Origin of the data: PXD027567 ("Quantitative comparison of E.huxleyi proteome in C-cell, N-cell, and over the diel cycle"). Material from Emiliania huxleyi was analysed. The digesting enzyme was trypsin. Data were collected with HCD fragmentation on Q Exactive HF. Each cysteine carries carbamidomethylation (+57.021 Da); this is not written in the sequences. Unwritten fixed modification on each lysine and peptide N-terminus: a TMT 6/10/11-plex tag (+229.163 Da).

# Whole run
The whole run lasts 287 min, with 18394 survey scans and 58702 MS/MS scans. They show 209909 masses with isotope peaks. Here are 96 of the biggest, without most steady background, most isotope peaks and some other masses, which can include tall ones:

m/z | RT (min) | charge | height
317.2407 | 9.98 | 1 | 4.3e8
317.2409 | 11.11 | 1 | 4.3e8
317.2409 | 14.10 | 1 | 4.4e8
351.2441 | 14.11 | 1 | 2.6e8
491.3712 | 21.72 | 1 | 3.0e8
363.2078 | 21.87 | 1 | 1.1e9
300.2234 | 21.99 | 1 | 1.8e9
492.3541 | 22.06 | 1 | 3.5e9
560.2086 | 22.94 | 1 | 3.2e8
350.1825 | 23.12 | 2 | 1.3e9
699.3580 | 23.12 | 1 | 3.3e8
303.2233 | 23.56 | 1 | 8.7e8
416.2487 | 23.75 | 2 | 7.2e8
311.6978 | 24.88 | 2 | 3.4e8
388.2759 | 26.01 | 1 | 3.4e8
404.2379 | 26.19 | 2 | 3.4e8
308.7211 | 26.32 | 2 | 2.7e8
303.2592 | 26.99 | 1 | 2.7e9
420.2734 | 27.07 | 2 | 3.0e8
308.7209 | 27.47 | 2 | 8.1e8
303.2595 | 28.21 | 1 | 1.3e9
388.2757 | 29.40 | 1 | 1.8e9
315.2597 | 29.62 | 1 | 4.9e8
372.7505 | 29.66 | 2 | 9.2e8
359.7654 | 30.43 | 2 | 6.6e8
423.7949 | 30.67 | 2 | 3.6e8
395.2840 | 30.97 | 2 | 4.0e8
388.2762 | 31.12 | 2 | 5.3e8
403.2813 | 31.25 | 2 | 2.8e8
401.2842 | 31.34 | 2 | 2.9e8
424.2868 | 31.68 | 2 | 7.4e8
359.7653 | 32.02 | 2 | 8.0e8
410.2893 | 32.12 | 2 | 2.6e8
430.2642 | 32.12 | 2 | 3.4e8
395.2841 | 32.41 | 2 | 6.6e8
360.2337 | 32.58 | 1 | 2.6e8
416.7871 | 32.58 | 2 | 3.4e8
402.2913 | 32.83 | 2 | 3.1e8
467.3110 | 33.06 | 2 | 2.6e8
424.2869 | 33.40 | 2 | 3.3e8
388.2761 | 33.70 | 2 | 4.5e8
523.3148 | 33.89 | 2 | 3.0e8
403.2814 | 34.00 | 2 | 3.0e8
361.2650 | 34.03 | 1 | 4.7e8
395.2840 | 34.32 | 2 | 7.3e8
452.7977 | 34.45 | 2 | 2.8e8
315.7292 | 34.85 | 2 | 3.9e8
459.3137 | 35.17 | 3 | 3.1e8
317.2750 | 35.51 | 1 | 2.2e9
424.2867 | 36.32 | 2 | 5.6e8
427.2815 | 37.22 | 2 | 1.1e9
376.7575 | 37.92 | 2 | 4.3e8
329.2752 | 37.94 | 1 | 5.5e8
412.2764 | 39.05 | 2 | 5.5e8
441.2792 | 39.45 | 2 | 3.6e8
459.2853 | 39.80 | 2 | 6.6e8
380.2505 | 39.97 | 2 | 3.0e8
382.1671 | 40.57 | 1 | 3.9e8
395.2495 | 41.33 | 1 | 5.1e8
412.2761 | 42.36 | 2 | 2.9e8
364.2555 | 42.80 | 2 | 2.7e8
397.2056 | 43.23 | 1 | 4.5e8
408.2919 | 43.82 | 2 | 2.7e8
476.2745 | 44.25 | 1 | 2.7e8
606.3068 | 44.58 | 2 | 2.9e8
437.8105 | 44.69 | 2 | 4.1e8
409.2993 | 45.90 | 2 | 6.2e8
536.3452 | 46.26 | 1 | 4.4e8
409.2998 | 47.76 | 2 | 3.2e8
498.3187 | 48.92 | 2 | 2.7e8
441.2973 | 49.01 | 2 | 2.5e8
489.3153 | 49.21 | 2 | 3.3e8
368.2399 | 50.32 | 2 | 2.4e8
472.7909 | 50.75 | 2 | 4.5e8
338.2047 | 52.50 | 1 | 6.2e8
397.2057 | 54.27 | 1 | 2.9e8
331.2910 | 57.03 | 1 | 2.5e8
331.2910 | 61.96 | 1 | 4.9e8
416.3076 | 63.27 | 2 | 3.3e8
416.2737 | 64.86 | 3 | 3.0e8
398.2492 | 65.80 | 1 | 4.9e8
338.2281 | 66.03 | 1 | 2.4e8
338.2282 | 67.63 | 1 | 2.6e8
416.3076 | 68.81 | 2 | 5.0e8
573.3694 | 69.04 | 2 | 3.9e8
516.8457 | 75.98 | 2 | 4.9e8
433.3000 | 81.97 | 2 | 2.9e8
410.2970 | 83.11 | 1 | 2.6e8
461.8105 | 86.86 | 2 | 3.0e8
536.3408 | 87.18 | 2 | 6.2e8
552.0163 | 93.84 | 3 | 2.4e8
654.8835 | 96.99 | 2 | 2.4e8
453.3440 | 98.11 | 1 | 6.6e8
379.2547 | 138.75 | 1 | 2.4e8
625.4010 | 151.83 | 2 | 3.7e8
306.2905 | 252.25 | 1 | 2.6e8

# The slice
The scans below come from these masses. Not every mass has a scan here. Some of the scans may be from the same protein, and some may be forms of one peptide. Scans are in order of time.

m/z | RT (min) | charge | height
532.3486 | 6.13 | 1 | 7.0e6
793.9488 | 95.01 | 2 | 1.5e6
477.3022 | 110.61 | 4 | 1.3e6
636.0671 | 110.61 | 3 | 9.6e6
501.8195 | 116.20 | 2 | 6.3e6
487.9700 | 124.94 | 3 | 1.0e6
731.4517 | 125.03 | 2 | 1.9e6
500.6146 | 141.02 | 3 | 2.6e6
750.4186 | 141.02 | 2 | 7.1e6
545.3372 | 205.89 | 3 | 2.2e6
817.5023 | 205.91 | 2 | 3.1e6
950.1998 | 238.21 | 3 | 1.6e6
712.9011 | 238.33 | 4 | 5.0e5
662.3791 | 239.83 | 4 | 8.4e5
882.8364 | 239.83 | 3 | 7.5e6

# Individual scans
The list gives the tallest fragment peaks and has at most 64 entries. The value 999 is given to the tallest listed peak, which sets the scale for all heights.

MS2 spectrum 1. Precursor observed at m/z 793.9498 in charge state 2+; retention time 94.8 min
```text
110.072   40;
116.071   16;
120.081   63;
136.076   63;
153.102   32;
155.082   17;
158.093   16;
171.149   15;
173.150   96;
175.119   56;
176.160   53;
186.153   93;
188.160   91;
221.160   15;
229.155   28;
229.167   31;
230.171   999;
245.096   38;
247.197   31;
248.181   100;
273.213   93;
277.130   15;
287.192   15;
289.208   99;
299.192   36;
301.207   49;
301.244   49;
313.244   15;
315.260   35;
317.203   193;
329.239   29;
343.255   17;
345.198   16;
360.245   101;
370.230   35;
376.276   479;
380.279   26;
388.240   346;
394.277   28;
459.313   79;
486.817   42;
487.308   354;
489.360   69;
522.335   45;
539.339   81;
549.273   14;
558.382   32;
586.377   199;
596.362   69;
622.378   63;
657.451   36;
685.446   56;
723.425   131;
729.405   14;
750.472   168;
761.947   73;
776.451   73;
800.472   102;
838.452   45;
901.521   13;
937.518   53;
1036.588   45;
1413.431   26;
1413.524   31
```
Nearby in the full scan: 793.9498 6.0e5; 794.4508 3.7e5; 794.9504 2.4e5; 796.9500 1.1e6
Suggested sequence: SAVVVDTM[Oxidation]YK - 0.99
Fragment assignments: 230.17 intact tag, 376.28 y1, 487.31 b3, 388.24 b2, 586.38 b4, 317.20 b1, 723.43 y4-CH4SO, 800.47 b6, 360.25 a2, 289.21 a1, 539.34 y2, 459.31 a3, 761.95 p-CH4SO++, 622.38 y3-CH4SO, 136.08 Y immonium, 685.45 b5, 937.52 y6-CH4SO, 838.45 y5-CH4SO, 1036.59 y7-CH4SO, 657.45 a5, 370.23 b2-H2O, 558.38 a4, 901.52 b7

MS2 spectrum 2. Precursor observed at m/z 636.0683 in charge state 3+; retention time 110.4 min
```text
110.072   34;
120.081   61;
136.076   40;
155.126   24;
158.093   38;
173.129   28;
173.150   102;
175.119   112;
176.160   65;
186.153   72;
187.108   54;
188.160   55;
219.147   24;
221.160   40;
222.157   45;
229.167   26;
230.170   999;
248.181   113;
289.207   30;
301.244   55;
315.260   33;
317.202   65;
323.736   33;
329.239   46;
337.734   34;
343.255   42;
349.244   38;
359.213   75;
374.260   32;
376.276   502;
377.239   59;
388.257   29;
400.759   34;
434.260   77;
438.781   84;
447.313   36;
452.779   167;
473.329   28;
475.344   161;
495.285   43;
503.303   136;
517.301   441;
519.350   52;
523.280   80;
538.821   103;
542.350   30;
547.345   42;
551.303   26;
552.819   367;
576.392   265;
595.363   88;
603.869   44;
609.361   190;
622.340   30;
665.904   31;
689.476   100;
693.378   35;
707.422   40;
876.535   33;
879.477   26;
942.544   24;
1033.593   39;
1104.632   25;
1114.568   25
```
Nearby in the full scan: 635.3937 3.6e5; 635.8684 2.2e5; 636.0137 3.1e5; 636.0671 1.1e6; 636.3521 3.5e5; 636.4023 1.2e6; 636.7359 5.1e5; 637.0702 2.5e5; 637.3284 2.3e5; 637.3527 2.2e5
Suggested sequence: SKTEEALITVK - 0.99
Fragment assignments: 230.17 intact tag, 376.28 y1, 517.30 b5++, 552.82 b6++, 576.39 y3, 609.36 b7++, 452.78 b4++, 475.34 y2, 689.48 y4, 317.20 b1, 707.42 b9-H2O++, 1033.59 b5, 337.73 b2++, 665.90 b8++, 289.21 a1, 388.26 b3++, 1104.63 b6
Looks chimeric with: SYAAAVSAFR (2+), giving 175.12 y1, 551.30 b3, 622.34 b4, 693.38 b5, 879.48 b7

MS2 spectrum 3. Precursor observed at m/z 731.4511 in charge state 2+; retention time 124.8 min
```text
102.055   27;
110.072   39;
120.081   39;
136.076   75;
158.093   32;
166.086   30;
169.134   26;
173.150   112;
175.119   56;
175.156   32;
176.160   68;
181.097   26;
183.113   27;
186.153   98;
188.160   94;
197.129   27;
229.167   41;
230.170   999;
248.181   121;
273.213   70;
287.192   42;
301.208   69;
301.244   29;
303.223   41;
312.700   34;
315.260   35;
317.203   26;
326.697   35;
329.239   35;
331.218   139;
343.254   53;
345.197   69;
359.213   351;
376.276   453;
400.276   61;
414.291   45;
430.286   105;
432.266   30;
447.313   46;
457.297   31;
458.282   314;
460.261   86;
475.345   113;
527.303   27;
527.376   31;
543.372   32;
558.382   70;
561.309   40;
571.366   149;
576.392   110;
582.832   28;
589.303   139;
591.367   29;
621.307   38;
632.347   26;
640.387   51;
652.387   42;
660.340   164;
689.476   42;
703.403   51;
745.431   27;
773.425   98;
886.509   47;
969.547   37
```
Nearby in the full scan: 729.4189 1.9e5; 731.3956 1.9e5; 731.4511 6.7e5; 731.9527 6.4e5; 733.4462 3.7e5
Against scan 2, this peptide measures about 444.30 Da lighter. Recurring here: scan 2's y1, y2, y3 and y4. Shifted by that mass: scan 2's b5 to 589.30 (b3 here), b6 to 660.34 (b4 here).
Suggested sequence: TEEALITVK - 0.99
Fragment assignments: 230.17 intact tag, 376.28 y1, 660.34 b4, 331.22 b1, 589.30 b3, 475.35 y2, 576.39 y3, 773.43 b5, 460.26 b2, 558.38 y3-H2O, 886.51 b6, 689.48 y4, 303.22 a1, 561.31 a3, 969.55 b7-H2O, 432.27 a2, 102.06 E immonium, 745.43 a5, 632.35 a4

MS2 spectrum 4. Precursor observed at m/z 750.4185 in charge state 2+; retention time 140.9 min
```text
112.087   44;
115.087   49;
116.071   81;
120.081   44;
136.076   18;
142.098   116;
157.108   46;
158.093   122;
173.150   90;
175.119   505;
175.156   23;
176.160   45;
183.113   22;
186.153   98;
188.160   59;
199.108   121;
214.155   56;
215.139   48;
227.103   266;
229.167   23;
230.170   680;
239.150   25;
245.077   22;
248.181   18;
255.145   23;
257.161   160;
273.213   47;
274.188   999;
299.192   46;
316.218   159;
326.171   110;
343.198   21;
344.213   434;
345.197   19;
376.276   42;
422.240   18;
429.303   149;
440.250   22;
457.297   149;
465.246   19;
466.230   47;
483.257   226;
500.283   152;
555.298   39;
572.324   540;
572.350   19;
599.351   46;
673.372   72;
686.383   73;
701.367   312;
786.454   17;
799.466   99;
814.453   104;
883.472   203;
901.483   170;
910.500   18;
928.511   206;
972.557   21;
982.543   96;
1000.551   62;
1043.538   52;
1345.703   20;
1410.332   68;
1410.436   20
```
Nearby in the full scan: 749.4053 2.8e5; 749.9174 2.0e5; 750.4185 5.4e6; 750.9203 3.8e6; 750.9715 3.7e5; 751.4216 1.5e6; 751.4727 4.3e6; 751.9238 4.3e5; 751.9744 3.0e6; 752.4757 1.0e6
Suggested sequence: NIDEISVPEVR - 0.99
Fragment assignments: 274.19 y2, 230.17 intact tag, 572.32 b3, 175.12 y1, 344.21 b1, 701.37 b4, 227.10 int PE, 483.26 y4-NH3, 928.51 y8, 883.47 b6-H2O, 901.48 b6, 257.16 y2-NH3, 316.22 a1, 500.28 y4, 457.30 b2, 429.30 a2, 158.09 y1-NH3, 199.11 int PE-CO, 326.17 int VPE, 814.45 b5, 799.47 y7, 982.54 b7-H2O, 686.38 y6, 673.37 a4, 1000.55 b7, 1043.54 y9, 599.35 y5, 157.11 y1-H2O, 112.09 R-NH3 immonium, 555.30 b3-NH3, 245.08 int DE, 972.56 a7, 910.50 y8-H2O, 786.45 a5

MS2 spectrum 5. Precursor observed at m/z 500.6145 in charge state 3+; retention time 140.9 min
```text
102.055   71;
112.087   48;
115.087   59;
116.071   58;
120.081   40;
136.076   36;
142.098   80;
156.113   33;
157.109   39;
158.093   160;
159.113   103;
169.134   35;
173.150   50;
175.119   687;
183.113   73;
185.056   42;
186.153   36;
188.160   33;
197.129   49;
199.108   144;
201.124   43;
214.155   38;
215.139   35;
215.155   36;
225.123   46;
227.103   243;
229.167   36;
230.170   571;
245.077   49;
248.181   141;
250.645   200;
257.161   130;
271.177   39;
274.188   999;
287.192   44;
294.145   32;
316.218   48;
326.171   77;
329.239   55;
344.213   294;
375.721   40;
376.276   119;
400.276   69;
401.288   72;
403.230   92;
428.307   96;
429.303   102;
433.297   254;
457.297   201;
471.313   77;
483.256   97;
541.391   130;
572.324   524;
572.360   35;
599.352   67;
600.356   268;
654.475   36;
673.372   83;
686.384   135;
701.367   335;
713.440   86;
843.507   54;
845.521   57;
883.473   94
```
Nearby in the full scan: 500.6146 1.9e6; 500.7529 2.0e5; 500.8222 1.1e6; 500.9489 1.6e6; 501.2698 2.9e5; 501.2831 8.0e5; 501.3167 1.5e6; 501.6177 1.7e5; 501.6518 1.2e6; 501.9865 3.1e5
Same neutral mass as scan 4, at another charge and at about the same time. Recurring here: scan 4's b1, b2, b3, b4, y1, y2, y5 and y6.
Suggested sequence: NIDEISVPEVR - 0.99
Fragment assignments: 274.19 y2, 175.12 y1, 230.17 intact tag, 572.32 b3, 701.37 b4, 344.21 b1, 227.10 int PE, 457.30 b2, 250.65 y4++, 158.09 y1-NH3, 199.11 int PE-CO, 686.38 y6, 257.16 y2-NH3, 429.30 a2, 483.26 y4-NH3, 883.47 b6-H2O, 403.23 y3, 673.37 a4, 326.17 int VPE, 183.11 int IS-H2O, 102.06 E immonium, 599.35 y5, 197.13 int VP, 245.08 int DE, 112.09 R-NH3 immonium, 316.22 a1, 201.12 int IS, 157.11 y1-H2O, 169.13 int VP-CO

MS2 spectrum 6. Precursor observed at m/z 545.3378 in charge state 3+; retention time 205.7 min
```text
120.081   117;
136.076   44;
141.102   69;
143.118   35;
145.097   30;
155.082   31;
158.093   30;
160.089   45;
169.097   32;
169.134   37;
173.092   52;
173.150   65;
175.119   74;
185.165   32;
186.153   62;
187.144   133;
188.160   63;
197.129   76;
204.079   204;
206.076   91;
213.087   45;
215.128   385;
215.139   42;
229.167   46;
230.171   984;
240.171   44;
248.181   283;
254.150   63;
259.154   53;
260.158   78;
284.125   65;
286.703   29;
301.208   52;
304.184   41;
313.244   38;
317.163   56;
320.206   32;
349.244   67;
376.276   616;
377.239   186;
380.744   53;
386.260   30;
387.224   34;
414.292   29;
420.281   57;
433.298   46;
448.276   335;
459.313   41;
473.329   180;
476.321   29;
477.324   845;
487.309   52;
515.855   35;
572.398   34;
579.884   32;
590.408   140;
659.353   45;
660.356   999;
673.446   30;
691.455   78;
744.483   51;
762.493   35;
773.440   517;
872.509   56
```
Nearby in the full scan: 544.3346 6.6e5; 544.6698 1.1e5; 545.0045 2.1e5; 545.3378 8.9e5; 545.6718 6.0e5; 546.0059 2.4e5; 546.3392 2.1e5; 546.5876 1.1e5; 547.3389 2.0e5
Suggested sequence: FAPDLVATLTK - 0.99
Fragment assignments: 660.36 b4, 230.17 intact tag, 477.32 y2, 376.28 y1, 773.44 b5, 448.28 b2, 377.24 b1, 590.41 y3, 187.14 int TL-CO, 120.08 F immonium, 691.46 y4, 197.13 int TL-H2O, 141.10 int AP-CO, 349.24 a1, 284.13 int APD, 420.28 a2, 872.51 b6, 173.09 int AT, 744.48 y5-H2O, 213.09 int PD, 215.14 int TL, 459.31 y2-H2O, 762.49 y5, 572.40 y3-H2O, 387.22 int ATLT, 169.10 int AP, 155.08 int AT-H2O, 145.10 int AT-CO, 673.45 y4-H2O, 286.70 y3-H2O++

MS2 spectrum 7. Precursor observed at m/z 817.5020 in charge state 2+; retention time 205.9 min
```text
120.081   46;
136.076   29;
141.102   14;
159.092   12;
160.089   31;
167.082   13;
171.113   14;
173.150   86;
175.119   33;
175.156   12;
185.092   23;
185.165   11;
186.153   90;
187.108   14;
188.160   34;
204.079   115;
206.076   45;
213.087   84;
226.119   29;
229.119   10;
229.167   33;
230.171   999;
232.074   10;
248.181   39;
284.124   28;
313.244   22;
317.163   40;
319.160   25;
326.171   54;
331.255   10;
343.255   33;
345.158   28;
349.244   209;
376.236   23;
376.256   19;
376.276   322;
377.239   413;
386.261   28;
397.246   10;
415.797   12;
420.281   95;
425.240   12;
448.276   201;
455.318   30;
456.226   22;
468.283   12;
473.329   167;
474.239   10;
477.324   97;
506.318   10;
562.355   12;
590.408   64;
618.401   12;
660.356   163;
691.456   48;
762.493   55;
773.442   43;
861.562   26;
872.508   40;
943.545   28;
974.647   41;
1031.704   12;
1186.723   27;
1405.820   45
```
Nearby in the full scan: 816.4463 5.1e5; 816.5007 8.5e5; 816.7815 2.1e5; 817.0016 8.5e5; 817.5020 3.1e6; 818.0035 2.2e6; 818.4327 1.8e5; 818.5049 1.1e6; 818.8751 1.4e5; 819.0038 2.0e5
Same neutral mass as scan 6, in a different charge state and at about the same time. The peaks in common include that scan's b4, b5, b6, y1, y2, y3, y4 and y5.
Suggested sequence: FAPDLVATLTK - 0.99
Fragment assignments: 230.17 intact tag, 377.24 b1, 376.28 y1, 349.24 a1, 448.28 b2, 660.36 b4, 477.32 y2, 420.28 a2, 213.09 int PD, 590.41 y3, 762.49 y5, 326.17 int PDL, 691.46 y4, 120.08 F immonium, 773.44 b5, 974.65 y7, 872.51 b6, 943.55 b7, 284.12 int APD, 1186.72 y9, 861.56 y6, 185.09 int PD-CO, 171.11 int VA, 425.24 int PDLV, 229.12 int DL

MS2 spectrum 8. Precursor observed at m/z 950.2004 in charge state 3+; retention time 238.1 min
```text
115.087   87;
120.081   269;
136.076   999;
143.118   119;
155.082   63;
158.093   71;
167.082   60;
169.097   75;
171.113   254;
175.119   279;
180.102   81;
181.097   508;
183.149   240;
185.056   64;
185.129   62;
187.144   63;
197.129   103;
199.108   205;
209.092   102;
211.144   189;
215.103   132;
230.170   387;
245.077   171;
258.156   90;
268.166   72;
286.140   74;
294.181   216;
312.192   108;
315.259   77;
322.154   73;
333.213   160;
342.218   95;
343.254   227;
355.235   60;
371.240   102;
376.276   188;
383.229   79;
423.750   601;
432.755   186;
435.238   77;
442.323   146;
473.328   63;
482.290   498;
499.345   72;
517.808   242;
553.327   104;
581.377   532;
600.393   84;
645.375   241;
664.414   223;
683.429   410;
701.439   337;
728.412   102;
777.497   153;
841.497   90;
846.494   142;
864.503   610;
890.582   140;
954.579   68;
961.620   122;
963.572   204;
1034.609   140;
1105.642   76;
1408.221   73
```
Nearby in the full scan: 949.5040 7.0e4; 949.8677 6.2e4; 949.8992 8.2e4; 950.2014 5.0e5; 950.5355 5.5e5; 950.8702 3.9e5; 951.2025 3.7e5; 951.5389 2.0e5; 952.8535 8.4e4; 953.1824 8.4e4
Suggested sequence: LVGTTYVAAVDEPTLALIM[Oxidation]PILM[Oxidation]R - 0.99
Fragment assignments: 136.08 Y immonium, 864.50 b6, 581.38 y5-CH4SO, 683.43 b5-H2O, 230.17 intact tag, 701.44 b5, 175.12 y1, 645.38 y5, 343.25 b1, 294.18 int PTL-H2O, 963.57 b7, 442.32 b2, 846.49 b6-H2O, 1034.61 b8, 312.19 int PTL, 371.24 y3-CH4SO, 728.41 y6-CH4SO, 258.16 y2-CH4SO, 841.50 y7-CH4SO, 600.39 b4, 383.23 int PTLA, 315.26 a1, 435.24 y3, 1105.64 b9, 286.14 int AVD, 322.15 y2, 499.35 b3, 158.09 y1-NH3, 954.58 y8-CH4SO

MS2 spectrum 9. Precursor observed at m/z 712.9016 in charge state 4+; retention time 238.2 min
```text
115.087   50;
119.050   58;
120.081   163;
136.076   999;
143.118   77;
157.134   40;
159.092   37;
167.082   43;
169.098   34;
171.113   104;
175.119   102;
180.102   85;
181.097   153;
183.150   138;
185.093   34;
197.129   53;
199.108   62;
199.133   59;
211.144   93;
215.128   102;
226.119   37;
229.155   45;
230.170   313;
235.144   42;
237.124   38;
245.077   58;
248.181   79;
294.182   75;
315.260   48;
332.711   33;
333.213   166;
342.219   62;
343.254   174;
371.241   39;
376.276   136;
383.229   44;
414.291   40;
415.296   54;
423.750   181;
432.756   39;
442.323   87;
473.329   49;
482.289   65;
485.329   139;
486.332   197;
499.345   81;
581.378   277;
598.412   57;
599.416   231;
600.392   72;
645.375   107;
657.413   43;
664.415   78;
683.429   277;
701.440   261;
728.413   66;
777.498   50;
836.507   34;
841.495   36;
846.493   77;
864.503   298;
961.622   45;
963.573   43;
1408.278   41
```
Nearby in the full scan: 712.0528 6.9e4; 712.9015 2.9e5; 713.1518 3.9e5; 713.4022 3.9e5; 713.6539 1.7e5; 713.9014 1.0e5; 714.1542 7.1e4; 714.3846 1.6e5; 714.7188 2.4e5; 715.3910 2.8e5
The same neutral mass as scan 8, at another charge and at about the same time. Shared peaks include scan 8's b2, b3, b4, b5, b6, b7, y1 and y5.
Suggested sequence: LVGTTYVAAVDEPTLALIM[Oxidation]PILM[Oxidation]R - 0.90
Fragment assignments: 136.08 Y immonium, 230.17 intact tag, 864.50 b6, 683.43 b5-H2O, 581.38 y5-CH4SO, 701.44 b5, 343.25 b1, 645.38 y5, 175.12 y1, 442.32 b2, 499.35 b3, 846.49 b6-H2O, 600.39 b4, 728.41 y6-CH4SO, 315.26 a1, 383.23 int PTLA, 963.57 b7, 371.24 y3-CH4SO, 841.50 y7-CH4SO, 836.51 a6

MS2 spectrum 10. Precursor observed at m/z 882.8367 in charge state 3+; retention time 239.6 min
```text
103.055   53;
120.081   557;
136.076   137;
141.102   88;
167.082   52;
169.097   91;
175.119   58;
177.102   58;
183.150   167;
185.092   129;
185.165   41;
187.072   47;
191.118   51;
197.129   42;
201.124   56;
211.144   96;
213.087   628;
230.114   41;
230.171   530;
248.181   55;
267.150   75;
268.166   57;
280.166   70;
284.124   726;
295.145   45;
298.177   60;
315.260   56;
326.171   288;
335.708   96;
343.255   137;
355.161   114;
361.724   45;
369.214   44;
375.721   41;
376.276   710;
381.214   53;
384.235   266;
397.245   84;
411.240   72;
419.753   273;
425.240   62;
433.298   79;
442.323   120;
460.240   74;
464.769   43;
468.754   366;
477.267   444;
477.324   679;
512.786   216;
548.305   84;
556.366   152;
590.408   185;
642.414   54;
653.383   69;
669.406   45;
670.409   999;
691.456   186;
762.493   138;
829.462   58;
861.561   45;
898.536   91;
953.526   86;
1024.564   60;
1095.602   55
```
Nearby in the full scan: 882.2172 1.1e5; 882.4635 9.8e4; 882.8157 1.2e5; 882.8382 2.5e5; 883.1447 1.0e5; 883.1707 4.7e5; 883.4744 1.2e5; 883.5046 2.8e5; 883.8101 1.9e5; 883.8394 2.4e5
Compared with scan 6, the neutral mass is about 1012.50 Da heavier. The peaks in common include that scan's y1, y2, y3, y4 and y5.
Suggested sequence: LVNNPADAAFFAPDLVATLTK - 0.99
Fragment assignments: 670.41 b4, 284.12 int PAD, 376.28 y1, 477.32 y2, 120.08 F immonium, 230.17 intact tag, 326.17 int PDL, 691.46 y4, 590.41 y3, 556.37 b3, 762.49 y5, 343.26 b1, 442.32 b2, 355.16 int PADA, 953.53 b7, 653.38 b4-NH3, 425.24 int PDLV, 1024.56 b8, 315.26 a1, 1095.60 b9, 642.41 a4, 861.56 y6

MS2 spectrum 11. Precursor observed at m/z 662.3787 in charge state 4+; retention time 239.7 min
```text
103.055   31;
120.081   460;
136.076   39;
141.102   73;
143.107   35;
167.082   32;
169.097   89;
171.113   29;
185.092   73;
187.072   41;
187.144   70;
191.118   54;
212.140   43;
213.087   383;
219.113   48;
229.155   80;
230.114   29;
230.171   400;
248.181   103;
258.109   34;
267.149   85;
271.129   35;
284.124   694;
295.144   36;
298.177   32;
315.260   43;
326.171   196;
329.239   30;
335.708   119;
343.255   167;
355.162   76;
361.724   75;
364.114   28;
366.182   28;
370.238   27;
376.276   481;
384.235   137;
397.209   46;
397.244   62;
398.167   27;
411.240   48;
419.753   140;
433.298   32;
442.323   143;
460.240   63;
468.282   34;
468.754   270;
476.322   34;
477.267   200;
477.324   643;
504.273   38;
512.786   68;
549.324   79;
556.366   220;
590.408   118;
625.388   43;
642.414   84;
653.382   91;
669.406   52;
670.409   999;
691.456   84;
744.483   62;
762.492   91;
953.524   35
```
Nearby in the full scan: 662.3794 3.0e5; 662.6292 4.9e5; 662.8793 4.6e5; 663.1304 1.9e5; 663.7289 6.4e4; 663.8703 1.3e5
Same neutral mass as scan 10, at another charge and at about the same time. Shared peaks include scan 10's b3, b4, b7, y1, y2, y3, y4 and y5.
Suggested sequence: LVNNPADAAFFAPDLVATLTK - 0.99
Fragment assignments: 670.41 b4, 284.12 int PAD, 477.32 y2, 376.28 y1, 120.08 F immonium, 230.17 intact tag, 213.09 int PD, 556.37 b3, 326.17 int PDL, 343.26 b1, 442.32 b2, 590.41 y3, 653.38 b4-NH3, 762.49 y5, 169.10 int PA, 267.15 int FF-CO, 642.41 a4, 691.46 y4, 355.16 int PADA, 185.09 int PD-CO, 141.10 int PA-CO, 744.48 y5-H2O, 191.12 int AF-CO, 219.11 int AF, 397.21 int APDL, 315.26 a1, 187.07 int AD, 295.14 int FF, 953.52 b7, 258.11 int ADA, 171.11 int VA, 366.18 int AFF, 398.17 int NPAD

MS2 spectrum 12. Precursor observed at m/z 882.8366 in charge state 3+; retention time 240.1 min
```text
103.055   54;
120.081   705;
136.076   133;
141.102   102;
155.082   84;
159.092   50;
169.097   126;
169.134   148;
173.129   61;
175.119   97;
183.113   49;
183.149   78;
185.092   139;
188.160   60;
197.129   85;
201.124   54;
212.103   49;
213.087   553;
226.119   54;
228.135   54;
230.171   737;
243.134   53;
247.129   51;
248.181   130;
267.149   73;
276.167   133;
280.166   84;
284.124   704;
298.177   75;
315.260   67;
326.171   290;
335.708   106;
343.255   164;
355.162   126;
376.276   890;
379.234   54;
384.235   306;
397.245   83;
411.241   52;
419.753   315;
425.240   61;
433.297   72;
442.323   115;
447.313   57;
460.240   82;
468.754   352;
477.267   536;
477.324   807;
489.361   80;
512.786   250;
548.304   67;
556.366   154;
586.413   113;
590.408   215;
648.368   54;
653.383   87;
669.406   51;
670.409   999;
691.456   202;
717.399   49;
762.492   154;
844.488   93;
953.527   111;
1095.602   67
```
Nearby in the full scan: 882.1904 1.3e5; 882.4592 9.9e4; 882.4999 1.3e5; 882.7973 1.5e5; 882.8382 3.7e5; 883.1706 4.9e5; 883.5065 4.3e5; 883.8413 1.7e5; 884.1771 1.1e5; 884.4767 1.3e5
The same precursor as scan 10. The peaks in common include scan 10's b4, b7, b9, y1, y2, y3, y4 and y5.
Suggested sequence: LVNNPADAAFFAPDLVATLTK - 0.99
Fragment assignments: 670.41 b4, 376.28 y1, 477.32 y2, 230.17 intact tag, 120.08 F immonium, 284.12 int PAD, 326.17 int PDL, 590.41 y3, 691.46 y4, 343.26 b1, 556.37 b3, 762.49 y5, 355.16 int PADA, 442.32 b2, 953.53 b7, 653.38 b4-NH3, 315.26 a1, 1095.60 b9, 425.24 int PDLV

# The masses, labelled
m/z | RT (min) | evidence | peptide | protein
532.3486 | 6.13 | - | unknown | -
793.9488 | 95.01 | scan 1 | SAVVVDTM[Oxidation]YK | ABC transporter domain-containing protein (R1DEZ0)
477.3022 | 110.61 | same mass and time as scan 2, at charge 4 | SKTEEALITVK | ABC transporter domain-containing protein (R1DEZ0)
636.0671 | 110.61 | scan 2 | SKTEEALITVK | ABC transporter domain-containing protein (R1DEZ0)
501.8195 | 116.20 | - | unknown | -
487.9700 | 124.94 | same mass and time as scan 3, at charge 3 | TEEALITVK | ABC transporter domain-containing protein (R1DEZ0)
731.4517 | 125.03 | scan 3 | TEEALITVK | ABC transporter domain-containing protein (R1DEZ0)
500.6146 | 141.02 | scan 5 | NIDEISVPEVR | ABC transporter domain-containing protein (R1DEZ0)
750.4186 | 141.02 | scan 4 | NIDEISVPEVR | ABC transporter domain-containing protein (R1DEZ0)
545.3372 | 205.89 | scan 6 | FAPDLVATLTK | ABC transporter domain-containing protein (R1DEZ0)
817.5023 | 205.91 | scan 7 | FAPDLVATLTK | ABC transporter domain-containing protein (R1DEZ0)
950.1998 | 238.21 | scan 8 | LVGTTYVAAVDEPTLALIM[Oxidation]PILM[Oxidation]R | ABC transporter domain-containing protein (R1DEZ0)
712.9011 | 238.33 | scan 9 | LVGTTYVAAVDEPTLALIM[Oxidation]PILM[Oxidation]R | ABC transporter domain-containing protein (R1DEZ0)
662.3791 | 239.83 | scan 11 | LVNNPADAAFFAPDLVATLTK | ABC transporter domain-containing protein (R1DEZ0)
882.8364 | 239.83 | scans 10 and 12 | LVNNPADAAFFAPDLVATLTK | ABC transporter domain-containing protein (R1DEZ0)

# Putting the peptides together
- Scans 1, 2, 3, 4, 5, 6, 7, 8, 9, 10, 11 and 12: 7 peptides of ABC transporter domain-containing protein (EMIHUDRAFT_437166, R1DEZ0). These scans cover residues 211-234 and 248-300 of its 1041 residues.